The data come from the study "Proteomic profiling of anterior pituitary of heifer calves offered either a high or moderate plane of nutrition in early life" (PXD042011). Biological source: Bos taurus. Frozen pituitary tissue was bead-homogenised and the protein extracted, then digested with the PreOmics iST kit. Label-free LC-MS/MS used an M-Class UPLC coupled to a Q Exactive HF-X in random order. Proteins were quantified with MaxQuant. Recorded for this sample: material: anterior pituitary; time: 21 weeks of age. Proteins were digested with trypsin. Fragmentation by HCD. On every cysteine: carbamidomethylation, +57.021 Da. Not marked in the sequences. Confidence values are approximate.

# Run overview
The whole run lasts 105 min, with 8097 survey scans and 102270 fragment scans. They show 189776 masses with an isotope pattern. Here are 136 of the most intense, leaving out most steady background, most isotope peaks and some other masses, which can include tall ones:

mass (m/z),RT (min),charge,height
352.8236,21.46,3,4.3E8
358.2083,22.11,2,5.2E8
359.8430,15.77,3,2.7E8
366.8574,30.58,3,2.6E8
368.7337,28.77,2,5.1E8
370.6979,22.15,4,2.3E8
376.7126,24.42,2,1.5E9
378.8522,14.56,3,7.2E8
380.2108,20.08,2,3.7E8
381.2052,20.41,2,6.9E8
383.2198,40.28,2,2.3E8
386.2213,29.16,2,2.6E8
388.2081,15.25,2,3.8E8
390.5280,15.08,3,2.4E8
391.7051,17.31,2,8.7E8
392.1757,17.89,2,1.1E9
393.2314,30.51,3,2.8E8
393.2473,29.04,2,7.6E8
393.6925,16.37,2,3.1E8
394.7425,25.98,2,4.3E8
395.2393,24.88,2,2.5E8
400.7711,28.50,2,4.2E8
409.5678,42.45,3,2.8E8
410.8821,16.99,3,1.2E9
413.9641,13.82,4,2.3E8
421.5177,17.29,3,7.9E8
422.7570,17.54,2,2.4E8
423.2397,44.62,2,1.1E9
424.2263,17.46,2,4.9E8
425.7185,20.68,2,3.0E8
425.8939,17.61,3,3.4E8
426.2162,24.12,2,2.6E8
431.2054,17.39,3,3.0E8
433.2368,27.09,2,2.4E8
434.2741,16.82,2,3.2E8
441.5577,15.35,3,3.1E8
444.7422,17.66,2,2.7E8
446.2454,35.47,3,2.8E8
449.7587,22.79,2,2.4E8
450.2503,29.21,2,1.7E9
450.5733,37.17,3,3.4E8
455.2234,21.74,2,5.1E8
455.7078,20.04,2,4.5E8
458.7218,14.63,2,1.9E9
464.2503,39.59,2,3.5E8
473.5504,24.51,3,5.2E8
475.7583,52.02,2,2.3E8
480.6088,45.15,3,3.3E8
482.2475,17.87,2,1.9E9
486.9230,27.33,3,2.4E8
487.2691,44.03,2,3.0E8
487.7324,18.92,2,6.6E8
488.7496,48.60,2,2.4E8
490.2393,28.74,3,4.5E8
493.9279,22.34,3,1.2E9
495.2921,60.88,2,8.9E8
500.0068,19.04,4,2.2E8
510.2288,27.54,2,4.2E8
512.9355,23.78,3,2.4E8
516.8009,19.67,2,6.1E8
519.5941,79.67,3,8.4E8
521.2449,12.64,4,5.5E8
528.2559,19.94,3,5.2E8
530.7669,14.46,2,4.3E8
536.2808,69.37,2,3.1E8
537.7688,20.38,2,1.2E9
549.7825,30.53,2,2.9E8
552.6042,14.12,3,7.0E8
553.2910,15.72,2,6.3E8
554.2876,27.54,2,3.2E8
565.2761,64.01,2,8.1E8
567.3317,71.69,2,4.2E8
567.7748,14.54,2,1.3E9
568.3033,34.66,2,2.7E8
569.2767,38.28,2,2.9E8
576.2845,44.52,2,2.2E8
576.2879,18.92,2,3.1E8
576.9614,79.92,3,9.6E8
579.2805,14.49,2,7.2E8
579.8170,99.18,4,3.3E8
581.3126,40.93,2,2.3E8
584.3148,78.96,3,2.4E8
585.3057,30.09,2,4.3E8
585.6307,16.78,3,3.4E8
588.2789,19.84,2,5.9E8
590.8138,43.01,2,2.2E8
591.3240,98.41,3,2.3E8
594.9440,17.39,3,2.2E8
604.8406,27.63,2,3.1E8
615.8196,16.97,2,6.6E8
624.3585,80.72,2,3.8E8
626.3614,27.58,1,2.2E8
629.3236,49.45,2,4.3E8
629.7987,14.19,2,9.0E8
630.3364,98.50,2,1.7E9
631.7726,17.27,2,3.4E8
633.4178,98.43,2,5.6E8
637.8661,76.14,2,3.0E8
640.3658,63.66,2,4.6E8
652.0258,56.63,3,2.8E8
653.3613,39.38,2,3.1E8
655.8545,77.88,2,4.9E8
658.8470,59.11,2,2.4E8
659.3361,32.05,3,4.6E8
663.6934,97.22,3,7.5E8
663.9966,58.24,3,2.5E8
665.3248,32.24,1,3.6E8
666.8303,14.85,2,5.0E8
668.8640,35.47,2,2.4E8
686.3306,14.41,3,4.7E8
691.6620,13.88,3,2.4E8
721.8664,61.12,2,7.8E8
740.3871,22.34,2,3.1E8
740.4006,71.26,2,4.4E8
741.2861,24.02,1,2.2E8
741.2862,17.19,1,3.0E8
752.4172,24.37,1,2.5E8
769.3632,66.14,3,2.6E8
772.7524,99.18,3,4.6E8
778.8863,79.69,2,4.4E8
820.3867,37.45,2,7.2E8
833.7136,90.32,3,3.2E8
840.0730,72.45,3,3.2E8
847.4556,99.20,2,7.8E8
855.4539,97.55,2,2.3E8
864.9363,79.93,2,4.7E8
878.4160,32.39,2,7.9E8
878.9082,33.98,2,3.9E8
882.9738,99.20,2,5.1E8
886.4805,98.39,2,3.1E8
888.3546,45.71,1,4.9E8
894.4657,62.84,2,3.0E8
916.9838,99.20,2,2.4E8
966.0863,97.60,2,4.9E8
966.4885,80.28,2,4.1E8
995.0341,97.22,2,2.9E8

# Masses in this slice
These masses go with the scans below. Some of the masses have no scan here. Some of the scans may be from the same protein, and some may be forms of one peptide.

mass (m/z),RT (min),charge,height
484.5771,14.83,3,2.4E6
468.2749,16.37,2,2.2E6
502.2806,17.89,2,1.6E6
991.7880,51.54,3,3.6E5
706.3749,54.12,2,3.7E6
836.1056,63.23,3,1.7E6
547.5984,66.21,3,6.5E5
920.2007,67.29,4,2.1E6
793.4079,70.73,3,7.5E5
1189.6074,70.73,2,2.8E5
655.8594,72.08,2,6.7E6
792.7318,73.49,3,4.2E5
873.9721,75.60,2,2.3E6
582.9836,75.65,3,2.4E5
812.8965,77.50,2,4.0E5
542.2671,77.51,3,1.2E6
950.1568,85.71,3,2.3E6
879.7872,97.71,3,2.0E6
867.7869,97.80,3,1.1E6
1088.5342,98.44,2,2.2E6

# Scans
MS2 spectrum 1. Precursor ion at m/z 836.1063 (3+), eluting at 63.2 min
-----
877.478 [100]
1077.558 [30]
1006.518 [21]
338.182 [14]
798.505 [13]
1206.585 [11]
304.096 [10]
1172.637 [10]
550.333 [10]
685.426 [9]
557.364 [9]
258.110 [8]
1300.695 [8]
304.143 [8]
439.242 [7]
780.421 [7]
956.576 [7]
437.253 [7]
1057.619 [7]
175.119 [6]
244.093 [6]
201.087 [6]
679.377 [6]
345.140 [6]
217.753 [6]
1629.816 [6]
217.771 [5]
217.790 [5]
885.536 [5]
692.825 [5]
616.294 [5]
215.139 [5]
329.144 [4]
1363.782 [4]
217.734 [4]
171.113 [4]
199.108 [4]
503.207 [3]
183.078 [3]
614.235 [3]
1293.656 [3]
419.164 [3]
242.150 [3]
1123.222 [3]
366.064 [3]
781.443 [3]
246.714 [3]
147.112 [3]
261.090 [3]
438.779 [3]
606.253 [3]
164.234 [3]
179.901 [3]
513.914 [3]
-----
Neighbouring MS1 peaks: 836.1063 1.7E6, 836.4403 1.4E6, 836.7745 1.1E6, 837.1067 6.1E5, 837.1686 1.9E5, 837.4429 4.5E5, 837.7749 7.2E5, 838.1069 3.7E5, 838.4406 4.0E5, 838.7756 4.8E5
Identified fragments: 171.113 is int PT-CO | 175.119 is y1 | 183.078 is int EA-H2O | 199.108 is int PT | 201.087 is int EA | 215.139 is int IT | 242.150 is int LQ | 244.093 is int DQ | 258.110 is int QE | 329.144 is int QEA | 338.182 is y2 | 345.140 is int TDQ | 437.253 is y3 | 439.242 is y7 2+ | 550.333 is y4 | 557.364 is b5 | 679.377 is y5 | 685.426 is b6 | 780.421 is y6 | 798.505 is b7 | 877.478 is y7 | 885.536 is b8 | 956.576 is b9 | 1006.518 is y8 | 1057.619 is b10 | 1077.558 is y9 | 1172.637 is b11 | 1206.585 is y10 | 1300.695 is b12 | 1629.816 is b15
Top hit: KITTLQLSATDQEAEPTELVYR
Reliability: 0.99

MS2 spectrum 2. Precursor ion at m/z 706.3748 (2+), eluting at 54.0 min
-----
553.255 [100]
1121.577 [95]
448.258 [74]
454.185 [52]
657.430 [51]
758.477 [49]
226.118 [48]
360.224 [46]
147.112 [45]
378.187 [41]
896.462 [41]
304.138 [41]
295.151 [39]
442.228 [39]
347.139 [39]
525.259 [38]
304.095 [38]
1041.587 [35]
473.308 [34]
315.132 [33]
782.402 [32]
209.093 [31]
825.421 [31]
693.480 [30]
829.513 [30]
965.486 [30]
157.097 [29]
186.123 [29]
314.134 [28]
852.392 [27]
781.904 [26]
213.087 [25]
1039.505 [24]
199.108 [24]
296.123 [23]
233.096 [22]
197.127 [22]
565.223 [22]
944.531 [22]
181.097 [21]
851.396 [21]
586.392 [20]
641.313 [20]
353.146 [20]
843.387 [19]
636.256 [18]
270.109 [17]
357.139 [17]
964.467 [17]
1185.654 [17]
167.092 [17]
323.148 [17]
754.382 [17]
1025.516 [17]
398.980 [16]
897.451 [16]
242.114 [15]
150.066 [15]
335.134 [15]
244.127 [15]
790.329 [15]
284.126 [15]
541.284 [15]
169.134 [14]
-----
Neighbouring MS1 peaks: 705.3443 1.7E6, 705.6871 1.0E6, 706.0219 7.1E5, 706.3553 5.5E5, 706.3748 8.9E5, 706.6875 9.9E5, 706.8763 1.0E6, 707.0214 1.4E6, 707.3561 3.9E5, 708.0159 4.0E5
Identified fragments: 147.112 is y1 | 199.108 is a2 | 209.093 is b2-H2O | 226.118 is int ATA-H2O | 242.114 is int PSG | 244.127 is int ATA | 270.109 is int GPD | 284.126 is int PDA | 296.123 is b3-H2O | 314.134 is b3 | 353.146 is b4-H2O | 357.139 is int SGPD | 360.224 is y3 | 473.308 is y4 | 565.223 is b6-H2O | 586.392 is y5 | 636.256 is b7-H2O | 657.430 is y6 | 758.477 is y7 | 829.513 is y8 | 1041.587 is y10 | 1185.654 is y12
Top hit: EPSGPDATAILNVK
Reliability: 0.99

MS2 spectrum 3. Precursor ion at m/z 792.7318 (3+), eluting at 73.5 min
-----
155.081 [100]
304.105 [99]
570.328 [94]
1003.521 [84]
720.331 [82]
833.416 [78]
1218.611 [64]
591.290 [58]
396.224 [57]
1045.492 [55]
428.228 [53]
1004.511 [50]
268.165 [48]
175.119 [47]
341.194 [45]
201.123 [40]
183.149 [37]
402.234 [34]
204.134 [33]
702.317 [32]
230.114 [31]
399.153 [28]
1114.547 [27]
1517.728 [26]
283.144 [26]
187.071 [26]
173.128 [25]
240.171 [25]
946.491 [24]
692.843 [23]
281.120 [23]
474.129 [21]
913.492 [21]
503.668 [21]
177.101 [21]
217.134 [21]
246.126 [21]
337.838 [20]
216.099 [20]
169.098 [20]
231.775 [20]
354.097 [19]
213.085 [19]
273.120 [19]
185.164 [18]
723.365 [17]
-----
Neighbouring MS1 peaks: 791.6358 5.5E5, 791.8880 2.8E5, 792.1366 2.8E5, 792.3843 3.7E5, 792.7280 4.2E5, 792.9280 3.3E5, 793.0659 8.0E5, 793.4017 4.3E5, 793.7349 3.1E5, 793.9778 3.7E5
Identified fragments: 155.081 is b2 | 173.128 is int IS-CO | 187.071 is int AD | 201.123 is int IS | 204.134 is y2 | 216.099 is int QS | 230.114 is int TQ | 240.171 is a3 | 268.165 is b3 | 273.120 is int SQG | 341.194 is y3 | 396.224 is b4 | 428.228 is y4 | 591.290 is y5 | 702.317 is y6-H2O | 720.331 is y6 | 833.416 is y7 | 946.491 is y8 | 1003.521 is y9 | 1045.492 is b10 | 1114.547 is y10-NH3 | 1218.611 is y11
Top hit: GPIQSFTQADISQGLIEYSHGK
Reliability: 0.99

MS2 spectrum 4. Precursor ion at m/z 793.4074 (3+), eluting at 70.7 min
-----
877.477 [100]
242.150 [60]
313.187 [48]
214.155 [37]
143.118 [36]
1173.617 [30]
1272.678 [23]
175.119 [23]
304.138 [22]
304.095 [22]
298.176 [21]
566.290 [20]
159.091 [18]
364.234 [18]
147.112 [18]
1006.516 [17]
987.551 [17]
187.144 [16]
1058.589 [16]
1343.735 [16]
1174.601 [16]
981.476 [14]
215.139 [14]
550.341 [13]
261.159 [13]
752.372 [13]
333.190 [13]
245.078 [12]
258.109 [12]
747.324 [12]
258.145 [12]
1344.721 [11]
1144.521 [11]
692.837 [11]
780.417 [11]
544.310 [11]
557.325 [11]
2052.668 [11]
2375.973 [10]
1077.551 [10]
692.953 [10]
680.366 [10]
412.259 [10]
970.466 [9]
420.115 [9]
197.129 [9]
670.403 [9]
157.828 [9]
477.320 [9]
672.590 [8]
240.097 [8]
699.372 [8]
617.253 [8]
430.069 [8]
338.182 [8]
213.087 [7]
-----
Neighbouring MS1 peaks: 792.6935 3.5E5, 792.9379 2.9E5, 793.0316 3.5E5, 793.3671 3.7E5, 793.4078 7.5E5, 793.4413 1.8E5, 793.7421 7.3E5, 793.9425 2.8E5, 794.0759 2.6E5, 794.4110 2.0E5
Relative to scan 1, this peptide measures about 128.10 Da lighter. Recurring here: that scan's y1, y2, y4, y6, y7, y8 and y9. Shifted by that mass: scan 1's b6 to 557.325 (b5 here), b7 to 670.403 (b6 here).
Identified fragments: 175.119 is y1 | 187.144 is a2 | 197.129 is b2-H2O | 215.139 is b2 | 298.176 is b3-H2O | 338.182 is y2 | 550.341 is y4 | 557.325 is b5 | 670.403 is b6 | 780.417 is y6 | 877.477 is y7 | 1006.516 is y8 | 1077.551 is y9
Top hit: ITTLQLSATDQEAEPTELVYR
Reliability: 0.99

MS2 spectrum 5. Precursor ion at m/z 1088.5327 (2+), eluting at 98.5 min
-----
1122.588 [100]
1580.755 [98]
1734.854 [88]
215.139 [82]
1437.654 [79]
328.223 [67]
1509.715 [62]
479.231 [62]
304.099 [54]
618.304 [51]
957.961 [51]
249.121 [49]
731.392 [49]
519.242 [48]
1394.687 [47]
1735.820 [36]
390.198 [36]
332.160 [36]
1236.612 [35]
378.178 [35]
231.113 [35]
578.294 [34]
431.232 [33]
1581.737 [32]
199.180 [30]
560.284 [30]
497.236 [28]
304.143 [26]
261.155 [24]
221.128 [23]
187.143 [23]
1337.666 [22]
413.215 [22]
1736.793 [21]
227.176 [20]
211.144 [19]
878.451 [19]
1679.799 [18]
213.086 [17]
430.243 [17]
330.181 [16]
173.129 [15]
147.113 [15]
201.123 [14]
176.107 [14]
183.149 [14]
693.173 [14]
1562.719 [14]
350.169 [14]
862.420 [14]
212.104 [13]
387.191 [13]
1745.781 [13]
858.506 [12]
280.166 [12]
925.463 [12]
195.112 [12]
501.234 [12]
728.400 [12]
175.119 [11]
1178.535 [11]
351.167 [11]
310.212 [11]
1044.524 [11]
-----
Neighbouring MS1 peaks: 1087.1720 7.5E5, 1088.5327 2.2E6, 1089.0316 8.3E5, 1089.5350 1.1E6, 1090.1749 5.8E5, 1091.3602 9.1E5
Identified fragments: 147.113 is y1 | 173.129 is int TV-CO | 201.123 is int TV | 212.104 is int NP | 221.128 is a2 | 231.113 is b2-H2O | 249.121 is b2 | 261.155 is y3 | 332.160 is int TFT-H2O | 350.169 is int TFT | 378.178 is b3-H2O | 390.198 is y4 | 479.231 is b4-H2O | 497.236 is b4 | 501.234 is y5-H2O | 519.242 is y5 | 578.294 is b5-H2O | 618.304 is y6 | 731.392 is y7 | 878.451 is y8 | 1122.588 is y10 | 1236.612 is y11 | 1337.666 is y12 | 1394.687 is y13 | 1509.715 is y14 | 1562.719 is y15-H2O | 1580.755 is y15 | 1679.799 is y16
Top hit: FTFTVADGTNPFFIVEEGGK
Reliability: 0.99

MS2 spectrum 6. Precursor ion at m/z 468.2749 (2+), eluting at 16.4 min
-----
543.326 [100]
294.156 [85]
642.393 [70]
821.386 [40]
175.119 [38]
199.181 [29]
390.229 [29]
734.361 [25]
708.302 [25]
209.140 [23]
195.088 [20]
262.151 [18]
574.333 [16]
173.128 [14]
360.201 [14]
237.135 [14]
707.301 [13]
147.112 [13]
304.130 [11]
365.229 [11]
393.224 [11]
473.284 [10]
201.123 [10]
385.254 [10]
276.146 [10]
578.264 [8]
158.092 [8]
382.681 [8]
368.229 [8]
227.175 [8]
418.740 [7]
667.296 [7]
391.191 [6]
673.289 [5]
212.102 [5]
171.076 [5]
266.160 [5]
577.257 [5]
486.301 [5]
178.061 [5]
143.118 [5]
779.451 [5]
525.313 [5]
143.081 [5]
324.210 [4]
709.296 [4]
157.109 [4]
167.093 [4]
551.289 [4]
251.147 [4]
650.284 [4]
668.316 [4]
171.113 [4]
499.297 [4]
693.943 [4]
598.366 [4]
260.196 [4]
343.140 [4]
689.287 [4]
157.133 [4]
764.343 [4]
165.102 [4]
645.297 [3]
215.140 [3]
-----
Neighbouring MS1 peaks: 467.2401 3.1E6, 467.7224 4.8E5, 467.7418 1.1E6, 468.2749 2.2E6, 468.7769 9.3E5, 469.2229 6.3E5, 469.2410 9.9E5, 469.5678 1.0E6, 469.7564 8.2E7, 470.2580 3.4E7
Identified fragments: 157.109 is y1-H2O | 158.092 is y1-NH3 | 167.093 is int GH-CO | 175.119 is y1 | 195.088 is int GH | 209.140 is int HV-CO | 237.135 is int HV | 266.160 is a3 | 276.146 is b6 2+ | 294.156 is b3 | 365.229 is a4 | 368.229 is y3-NH3 | 385.254 is y3 | 390.229 is y7 2+ | 393.224 is b4 | 418.740 is y8 2+ | 486.301 is y4 | 525.313 is y5-H2O | 543.326 is y5 | 551.289 is b6 | 642.393 is y6 | 779.451 is y7
Top hit: VGHVGTPLR
Reliability: 0.99

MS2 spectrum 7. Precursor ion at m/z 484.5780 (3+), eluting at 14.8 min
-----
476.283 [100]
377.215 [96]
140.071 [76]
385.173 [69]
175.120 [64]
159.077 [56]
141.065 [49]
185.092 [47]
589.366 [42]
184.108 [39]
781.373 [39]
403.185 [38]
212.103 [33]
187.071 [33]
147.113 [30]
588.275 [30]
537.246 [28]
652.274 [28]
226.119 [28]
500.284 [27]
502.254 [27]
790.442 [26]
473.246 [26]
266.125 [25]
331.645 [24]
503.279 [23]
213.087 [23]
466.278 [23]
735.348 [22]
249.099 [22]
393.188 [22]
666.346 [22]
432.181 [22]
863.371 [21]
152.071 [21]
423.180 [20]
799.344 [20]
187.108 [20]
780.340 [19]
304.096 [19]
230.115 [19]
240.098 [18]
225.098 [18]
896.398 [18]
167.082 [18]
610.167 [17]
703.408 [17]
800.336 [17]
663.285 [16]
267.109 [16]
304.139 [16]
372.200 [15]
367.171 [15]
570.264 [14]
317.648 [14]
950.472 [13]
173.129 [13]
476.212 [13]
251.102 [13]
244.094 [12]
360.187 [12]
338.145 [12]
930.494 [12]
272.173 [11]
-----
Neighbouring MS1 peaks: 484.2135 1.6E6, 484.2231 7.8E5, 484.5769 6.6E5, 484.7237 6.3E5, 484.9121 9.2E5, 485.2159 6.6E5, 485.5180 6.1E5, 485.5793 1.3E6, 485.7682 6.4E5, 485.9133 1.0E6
Identified fragments: 175.120 is y1 | 249.099 is b2-NH3 | 266.125 is b2 | 331.645 is b5 2+ | 360.187 is y3-NH3 | 377.215 is y3 | 385.173 is b3-H2O | 403.185 is b3 | 423.180 is b7-H2O 2+ | 432.181 is b7 2+ | 476.283 is y4 | 502.254 is b4 | 589.366 is y5 | 703.408 is y6 | 790.442 is y7 | 950.472 is y8
Top hit: HQHVCSNLVTTR
Reliability: 0.99

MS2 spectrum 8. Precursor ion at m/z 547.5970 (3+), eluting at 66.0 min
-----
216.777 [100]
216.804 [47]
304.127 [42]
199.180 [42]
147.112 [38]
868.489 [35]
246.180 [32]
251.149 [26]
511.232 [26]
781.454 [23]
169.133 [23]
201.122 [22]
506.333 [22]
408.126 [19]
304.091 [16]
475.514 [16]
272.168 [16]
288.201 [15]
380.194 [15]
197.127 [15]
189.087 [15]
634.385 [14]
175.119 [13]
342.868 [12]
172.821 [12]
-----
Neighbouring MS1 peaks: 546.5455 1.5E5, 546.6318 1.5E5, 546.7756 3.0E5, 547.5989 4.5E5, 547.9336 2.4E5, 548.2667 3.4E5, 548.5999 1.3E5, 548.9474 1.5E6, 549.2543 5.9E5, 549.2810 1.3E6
Identified fragments: 147.112 is y1 | 246.180 is y2 | 251.149 is b2 | 380.194 is b3 | 408.126 is int EMM(+15.99) | 506.333 is y4 | 511.232 is b4 | 634.385 is y5 | 781.454 is y6 | 868.489 is y7
Top hit: IHEMM(+15.99)DSFQFLVK
Reliability: 0.90
Runners-up: IHEM(+15.99)MDSFQFLVK - 0.10
The peaks do not settle the modification site.

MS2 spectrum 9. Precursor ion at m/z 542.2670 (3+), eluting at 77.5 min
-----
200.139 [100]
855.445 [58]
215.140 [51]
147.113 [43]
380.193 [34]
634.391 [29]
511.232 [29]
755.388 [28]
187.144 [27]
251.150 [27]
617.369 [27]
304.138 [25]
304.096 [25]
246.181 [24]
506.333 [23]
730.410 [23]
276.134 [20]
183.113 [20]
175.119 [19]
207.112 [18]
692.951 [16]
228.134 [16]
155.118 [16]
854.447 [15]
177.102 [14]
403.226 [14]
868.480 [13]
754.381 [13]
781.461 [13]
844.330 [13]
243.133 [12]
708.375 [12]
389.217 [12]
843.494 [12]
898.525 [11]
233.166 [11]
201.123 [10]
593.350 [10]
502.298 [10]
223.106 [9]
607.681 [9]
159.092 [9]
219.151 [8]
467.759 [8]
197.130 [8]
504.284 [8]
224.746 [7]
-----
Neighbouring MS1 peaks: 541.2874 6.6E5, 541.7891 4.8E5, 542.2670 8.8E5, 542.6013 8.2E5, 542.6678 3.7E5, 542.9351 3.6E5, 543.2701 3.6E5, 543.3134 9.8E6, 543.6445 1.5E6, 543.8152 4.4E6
Against scan 8, this peptide measures about 15.99 Da lighter. Shared peaks include that scan's b2, b3, b4, y1, y2, y4, y5 and y6.
Identified fragments: 147.113 is y1 | 246.181 is y2 | 251.150 is b2 | 380.193 is b3 | 389.217 is int QFL | 506.333 is y4 | 511.232 is b4 | 617.369 is y5-NH3 | 634.391 is y5 | 781.461 is y6 | 844.330 is b7
Top hit: IHEMMDSFQFLVK
Reliability: 0.99

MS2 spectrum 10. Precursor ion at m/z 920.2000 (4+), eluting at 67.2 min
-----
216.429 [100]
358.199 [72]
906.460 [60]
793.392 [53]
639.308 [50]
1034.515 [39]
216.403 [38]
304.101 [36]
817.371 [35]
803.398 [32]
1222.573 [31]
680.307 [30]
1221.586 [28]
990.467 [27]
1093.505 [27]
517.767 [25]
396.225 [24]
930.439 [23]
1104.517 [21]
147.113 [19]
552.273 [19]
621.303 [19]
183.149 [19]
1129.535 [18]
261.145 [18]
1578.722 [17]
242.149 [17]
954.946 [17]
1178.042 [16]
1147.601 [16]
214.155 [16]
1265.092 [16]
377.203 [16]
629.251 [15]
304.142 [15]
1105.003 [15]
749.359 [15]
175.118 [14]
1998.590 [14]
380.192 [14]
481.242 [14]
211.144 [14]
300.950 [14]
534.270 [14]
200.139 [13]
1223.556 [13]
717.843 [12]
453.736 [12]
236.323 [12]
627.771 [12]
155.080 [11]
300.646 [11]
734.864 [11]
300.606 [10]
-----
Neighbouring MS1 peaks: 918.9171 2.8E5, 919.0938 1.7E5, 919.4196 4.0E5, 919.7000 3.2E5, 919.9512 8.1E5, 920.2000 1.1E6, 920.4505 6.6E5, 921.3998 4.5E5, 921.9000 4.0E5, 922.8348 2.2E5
Identified fragments: 147.113 is y1 | 155.080 is int PG | 214.155 is int IQ-CO | 242.149 is int IQ | 377.203 is y3 | 380.192 is b3 | 396.225 is int PGIQ | 453.736 is b9 2+ | 481.242 is b4 | 517.767 is b10 2+ | 534.270 is b5-H2O | 552.273 is b5 | 621.303 is b6-H2O | 639.308 is b6 | 680.307 is y6 | 717.843 is y12 2+ | 734.864 is b14 2+ | 793.392 is b8 | 817.371 is y7 | 906.460 is b9 | 930.439 is y8 | 1034.515 is b10 | 1093.505 is y9 | 1104.517 is y20 2+ | 1147.601 is b11 | 1178.042 is y21 2+ | 1221.586 is y10 | 1265.092 is y23 2+ | 1578.722 is y14
Top hit: LEHTASPGIQISSFTQADLTSGNVQYIHSSETEK as its M+2 isotope
Reliability: 0.99

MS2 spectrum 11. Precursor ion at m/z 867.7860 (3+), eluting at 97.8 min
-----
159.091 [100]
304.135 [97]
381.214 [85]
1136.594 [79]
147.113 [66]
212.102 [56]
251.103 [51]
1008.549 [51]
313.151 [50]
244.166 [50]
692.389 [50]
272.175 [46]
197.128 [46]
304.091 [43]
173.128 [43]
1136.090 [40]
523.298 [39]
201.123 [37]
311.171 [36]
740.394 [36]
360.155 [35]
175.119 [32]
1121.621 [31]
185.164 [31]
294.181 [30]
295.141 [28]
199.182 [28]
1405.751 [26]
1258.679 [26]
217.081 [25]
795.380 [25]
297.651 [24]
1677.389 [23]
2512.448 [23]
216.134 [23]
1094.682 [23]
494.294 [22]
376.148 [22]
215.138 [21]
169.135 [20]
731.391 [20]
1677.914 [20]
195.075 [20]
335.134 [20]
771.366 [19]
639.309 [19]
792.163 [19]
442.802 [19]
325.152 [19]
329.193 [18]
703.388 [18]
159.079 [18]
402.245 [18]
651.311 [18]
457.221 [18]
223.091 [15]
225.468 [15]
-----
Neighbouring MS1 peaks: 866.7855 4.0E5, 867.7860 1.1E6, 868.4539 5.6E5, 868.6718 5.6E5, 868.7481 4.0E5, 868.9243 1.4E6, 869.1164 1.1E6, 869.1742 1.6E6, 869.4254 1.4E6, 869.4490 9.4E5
Identified fragments: 147.113 is y1 | 159.091 is immonium W | 294.181 is y2 | 311.171 is int PNV | 313.151 is b3-H2O | 381.214 is y3 | 494.294 is y4 | 639.309 is int PNVVND | 703.388 is y11 2+ | 740.394 is b7 | 1008.549 is y8 | 1121.621 is y9 | 1136.090 is y19 2+ | 1136.594 is y19 2+ isotope | 1258.679 is y10 | 1405.751 is y11
Top hit: DSKPNVVNDNIFHIQWSLISFK
Reliability: 0.90

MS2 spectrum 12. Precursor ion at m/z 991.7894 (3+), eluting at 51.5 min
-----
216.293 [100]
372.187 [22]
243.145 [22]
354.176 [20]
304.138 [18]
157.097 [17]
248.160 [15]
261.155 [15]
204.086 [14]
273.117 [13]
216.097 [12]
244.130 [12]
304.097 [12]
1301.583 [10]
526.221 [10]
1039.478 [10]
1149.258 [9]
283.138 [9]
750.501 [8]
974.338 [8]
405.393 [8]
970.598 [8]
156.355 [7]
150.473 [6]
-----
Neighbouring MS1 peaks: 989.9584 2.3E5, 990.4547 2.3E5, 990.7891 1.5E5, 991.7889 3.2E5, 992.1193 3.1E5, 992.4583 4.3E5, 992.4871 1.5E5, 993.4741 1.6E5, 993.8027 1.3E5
Identified fragments: 157.097 is b2 | 244.130 is b3 | 248.160 is y2 | 273.117 is int GSQ | 283.138 is int QPG | 354.176 is b4-H2O | 372.187 is b4 | 1039.478 is y8 | 1301.583 is y22 2+
Top hit: VGSQPGQQDYVEYAGQVQFDEREDTK
Reliability: 0.60

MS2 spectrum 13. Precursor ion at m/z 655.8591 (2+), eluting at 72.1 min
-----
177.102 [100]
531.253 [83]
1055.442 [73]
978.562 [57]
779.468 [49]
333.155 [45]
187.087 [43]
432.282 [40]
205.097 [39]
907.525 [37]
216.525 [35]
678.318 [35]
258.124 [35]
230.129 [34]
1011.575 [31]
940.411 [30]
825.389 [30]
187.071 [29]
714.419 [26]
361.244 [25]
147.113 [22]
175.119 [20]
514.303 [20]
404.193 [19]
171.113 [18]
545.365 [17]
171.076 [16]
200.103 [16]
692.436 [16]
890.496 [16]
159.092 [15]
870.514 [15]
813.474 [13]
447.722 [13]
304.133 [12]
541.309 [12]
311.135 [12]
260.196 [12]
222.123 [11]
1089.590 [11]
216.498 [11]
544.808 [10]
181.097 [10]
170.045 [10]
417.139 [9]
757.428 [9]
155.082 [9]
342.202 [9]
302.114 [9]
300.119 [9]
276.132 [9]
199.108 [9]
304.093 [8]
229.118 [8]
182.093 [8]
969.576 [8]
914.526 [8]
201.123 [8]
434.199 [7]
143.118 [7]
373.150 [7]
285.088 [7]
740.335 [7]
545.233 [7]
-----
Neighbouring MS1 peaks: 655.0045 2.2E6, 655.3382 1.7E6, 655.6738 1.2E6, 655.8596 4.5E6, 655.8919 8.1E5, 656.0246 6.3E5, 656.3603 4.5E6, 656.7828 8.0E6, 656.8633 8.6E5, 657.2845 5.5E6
Identified fragments: 147.113 is y1 | 177.102 is a2 | 187.087 is b2-H2O | 200.103 is int QA | 205.097 is b2 | 260.196 is y2 | 276.132 is int FQ | 333.155 is b3 | 361.244 is y3 | 404.193 is b4 | 432.282 is y4 | 544.808 is y10-H2O 2+ | 545.365 is y5 | 692.436 is y6 | 779.468 is y7 | 890.496 is y8-NH3 | 907.525 is y8 | 978.562 is y9 | 1089.590 is y10-NH3
Top hit: GFQAQSFIATLK
Reliability: 0.99
Further peaks fit a co-eluting peptide: AWDDFFPGSDR [z=2] - 175.119 is y1 | 258.124 is b2 | 373.150 is b3 | 434.199 is y4 | 531.253 is y5 | 678.318 is y6 | 825.389 is y7 | 940.411 is y8 | 1055.442 is y9

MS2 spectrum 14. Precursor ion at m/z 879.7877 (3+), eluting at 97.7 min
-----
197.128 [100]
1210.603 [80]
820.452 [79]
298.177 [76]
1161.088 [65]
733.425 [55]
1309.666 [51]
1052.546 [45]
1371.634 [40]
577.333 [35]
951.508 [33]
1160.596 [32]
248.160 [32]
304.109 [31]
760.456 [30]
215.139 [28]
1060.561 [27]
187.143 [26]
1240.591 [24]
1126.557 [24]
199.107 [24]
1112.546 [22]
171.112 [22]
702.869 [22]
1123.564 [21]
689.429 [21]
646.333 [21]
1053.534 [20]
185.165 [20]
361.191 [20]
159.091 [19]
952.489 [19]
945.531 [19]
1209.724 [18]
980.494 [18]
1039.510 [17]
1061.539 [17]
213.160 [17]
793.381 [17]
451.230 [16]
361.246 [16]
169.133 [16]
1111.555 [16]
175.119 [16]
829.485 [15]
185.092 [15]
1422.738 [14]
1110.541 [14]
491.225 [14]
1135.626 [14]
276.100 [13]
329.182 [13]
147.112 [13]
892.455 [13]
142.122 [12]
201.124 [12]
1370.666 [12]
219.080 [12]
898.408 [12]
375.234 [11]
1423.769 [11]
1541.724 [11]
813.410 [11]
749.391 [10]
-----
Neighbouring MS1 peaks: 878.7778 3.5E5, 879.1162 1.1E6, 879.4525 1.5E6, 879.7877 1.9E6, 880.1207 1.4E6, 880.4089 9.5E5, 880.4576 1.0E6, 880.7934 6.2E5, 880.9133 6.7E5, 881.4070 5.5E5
Identified fragments: 147.112 is y1 | 159.091 is immonium W | 185.165 is a2 | 213.160 is b2 | 248.160 is y2 | 361.246 is y3 | 689.429 is y6 | 760.456 is y7 | 945.531 is y9 | 1060.561 is y10 | 1370.666 is y12
Top hit: IVTNLGLQWLEYM(+15.99)DGQATNLITK
Reliability: 0.90

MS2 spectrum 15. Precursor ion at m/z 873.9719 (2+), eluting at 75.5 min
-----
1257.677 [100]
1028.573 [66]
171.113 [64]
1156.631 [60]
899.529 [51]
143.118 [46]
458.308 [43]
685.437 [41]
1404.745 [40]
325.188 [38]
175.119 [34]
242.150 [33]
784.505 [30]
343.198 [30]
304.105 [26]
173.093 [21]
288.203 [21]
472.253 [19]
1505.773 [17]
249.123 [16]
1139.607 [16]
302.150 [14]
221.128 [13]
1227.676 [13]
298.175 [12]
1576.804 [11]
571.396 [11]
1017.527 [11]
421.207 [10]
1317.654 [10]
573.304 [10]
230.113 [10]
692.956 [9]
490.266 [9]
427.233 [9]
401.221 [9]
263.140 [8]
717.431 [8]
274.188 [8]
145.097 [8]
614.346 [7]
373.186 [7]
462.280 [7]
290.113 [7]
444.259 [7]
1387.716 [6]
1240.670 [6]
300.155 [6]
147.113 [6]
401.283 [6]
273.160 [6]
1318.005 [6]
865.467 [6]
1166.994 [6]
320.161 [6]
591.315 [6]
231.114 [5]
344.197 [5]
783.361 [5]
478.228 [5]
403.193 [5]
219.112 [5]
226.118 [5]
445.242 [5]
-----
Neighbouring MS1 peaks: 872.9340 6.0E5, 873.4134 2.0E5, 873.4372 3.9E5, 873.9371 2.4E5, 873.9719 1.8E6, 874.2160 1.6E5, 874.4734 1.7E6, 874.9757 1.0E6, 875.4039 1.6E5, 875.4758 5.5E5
Identified fragments: 143.118 is a2 | 145.097 is int AT-CO | 171.113 is b2 | 173.093 is int AT | 175.119 is y1 | 221.128 is int TF-CO | 230.113 is int TQ | 231.114 is int TF-H2O | 242.150 is b3 | 249.123 is int TF | 288.203 is y2 | 302.150 is int ATF-H2O | 320.161 is int ATF | 325.188 is b4-H2O | 343.198 is b4 | 401.283 is y3 | 421.207 is int ATFT | 458.308 is y4 | 472.253 is b5-H2O | 478.228 is int TFTQ | 490.266 is b5 | 571.396 is y5 | 573.304 is b6-H2O | 591.315 is b6 | 685.437 is y6 | 784.505 is y7 | 865.467 is precursor-NH3 2+ | 899.529 is y8 | 1028.573 is y9 | 1139.607 is y10-NH3 | 1156.631 is y10 | 1257.677 is y11 | 1387.716 is y12-NH3 | 1404.745 is y12
Top hit: AVATFTQEDVNLGLIR
Reliability: 0.99

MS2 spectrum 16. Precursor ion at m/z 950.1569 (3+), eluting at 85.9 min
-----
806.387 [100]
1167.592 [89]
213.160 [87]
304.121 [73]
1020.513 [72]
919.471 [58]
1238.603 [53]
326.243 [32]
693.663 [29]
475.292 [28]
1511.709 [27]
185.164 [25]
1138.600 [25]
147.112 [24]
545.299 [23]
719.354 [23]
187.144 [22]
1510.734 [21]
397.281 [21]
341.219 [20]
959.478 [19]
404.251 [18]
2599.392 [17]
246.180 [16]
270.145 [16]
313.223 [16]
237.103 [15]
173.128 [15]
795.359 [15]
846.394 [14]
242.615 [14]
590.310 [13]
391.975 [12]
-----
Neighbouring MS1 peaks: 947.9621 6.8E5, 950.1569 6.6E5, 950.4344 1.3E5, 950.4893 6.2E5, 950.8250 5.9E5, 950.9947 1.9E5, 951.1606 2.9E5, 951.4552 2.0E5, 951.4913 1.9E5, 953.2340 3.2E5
Identified fragments: 147.112 is y1 | 185.164 is a2 | 213.160 is b2 | 246.180 is y2 | 326.243 is b3 | 397.281 is b4 | 404.251 is y4 | 475.292 is y5 | 590.310 is y6 | 719.354 is y7 | 806.387 is y8 | 919.471 is y9 | 1020.513 is y10 | 1138.600 is b12 | 1167.592 is y11 | 1238.603 is y12 | 1510.734 is y15
Top hit: VLIAGPNDASTVSLGNTAFTISEDAGTVK
Reliability: 0.99

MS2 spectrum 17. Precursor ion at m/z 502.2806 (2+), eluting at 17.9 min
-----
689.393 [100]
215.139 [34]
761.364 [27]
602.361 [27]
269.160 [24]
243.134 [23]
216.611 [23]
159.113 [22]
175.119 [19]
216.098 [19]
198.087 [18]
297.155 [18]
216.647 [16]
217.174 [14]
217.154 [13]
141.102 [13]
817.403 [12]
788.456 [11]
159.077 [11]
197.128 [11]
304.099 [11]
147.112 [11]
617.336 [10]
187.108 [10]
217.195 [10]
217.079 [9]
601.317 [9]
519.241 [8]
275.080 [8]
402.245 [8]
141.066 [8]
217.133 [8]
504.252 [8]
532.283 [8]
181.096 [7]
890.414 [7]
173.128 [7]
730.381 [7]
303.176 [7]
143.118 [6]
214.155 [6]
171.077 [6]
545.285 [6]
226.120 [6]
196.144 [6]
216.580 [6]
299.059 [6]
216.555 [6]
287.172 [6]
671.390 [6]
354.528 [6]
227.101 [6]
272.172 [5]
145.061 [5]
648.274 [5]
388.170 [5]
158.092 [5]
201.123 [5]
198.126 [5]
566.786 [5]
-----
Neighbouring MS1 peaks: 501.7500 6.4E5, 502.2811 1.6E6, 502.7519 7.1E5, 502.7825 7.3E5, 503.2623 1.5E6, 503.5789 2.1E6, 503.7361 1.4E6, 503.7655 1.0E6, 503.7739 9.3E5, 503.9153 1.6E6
Identified fragments: 158.092 is y1-NH3 | 175.119 is y1 | 198.087 is b3-H2O | 216.098 is b3 | 297.155 is b4-H2O | 303.176 is y2 | 402.245 is y3 | 602.361 is y5 | 689.393 is y6 | 788.456 is y7
Top hit: AGSVSVTVQR
Reliability: 0.99

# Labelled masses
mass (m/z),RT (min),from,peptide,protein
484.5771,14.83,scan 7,HQHVCSNLVTTR,FRAS1
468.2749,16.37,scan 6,VGHVGTPLR,FRAS1
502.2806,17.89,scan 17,AGSVSVTVQR,FRAS1
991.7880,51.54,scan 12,VGSQPGQQDYVEYAGQVQFDEREDTK (uncertain),"FRAS1, if the peptide is right"
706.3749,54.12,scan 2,EPSGPDATAILNVK,FRAS1
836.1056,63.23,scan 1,KITTLQLSATDQEAEPTELVYR,FRAS1
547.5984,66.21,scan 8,IHEMM(+15.99)DSFQFLVK (site uncertain),FRAS1
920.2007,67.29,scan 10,LEHTASPGIQISSFTQADLTSGNVQYIHSSETEK as its M+2 isotope,FRAS1
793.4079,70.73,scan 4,ITTLQLSATDQEAEPTELVYR,FRAS1
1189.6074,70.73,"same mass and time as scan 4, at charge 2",ITTLQLSATDQEAEPTELVYR,FRAS1
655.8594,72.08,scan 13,GFQAQSFIATLK,FRAS1
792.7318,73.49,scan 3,GPIQSFTQADISQGLIEYSHGK,FRAS1
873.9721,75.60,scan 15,AVATFTQEDVNLGLIR,FRAS1
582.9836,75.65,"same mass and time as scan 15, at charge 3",AVATFTQEDVNLGLIR,FRAS1
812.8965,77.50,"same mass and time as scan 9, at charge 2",IHEMMDSFQFLVK,FRAS1
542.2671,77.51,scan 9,IHEMMDSFQFLVK,FRAS1
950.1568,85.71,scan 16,VLIAGPNDASTVSLGNTAFTISEDAGTVK,FRAS1
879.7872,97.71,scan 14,IVTNLGLQWLEYM(+15.99)DGQATNLITK,FRAS1
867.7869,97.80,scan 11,DSKPNVVNDNIFHIQWSLISFK,FRAS1
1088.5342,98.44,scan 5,FTFTVADGTNPFFIVEEGGK,FRAS1

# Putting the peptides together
- Scans 1, 2, 3, 4, 5, 6, 7, 8, 9, 10, 11, 13, 14, 15, 16 and 17: 15 peptides of Fraser extracellular matrix complex subunit 1 (FRAS1, F1N740). These scans cover residues 2140-2161, 2215-2236, 2246-2279, 2397-2416, 2440-2462, 2499-2514, 2522-2556, 2566-2575, 2788-2816, 3051-3064, 3281-3289, 3313-3324 and 3372-3383 of its 4010 residues. Scan 12 may belong here too.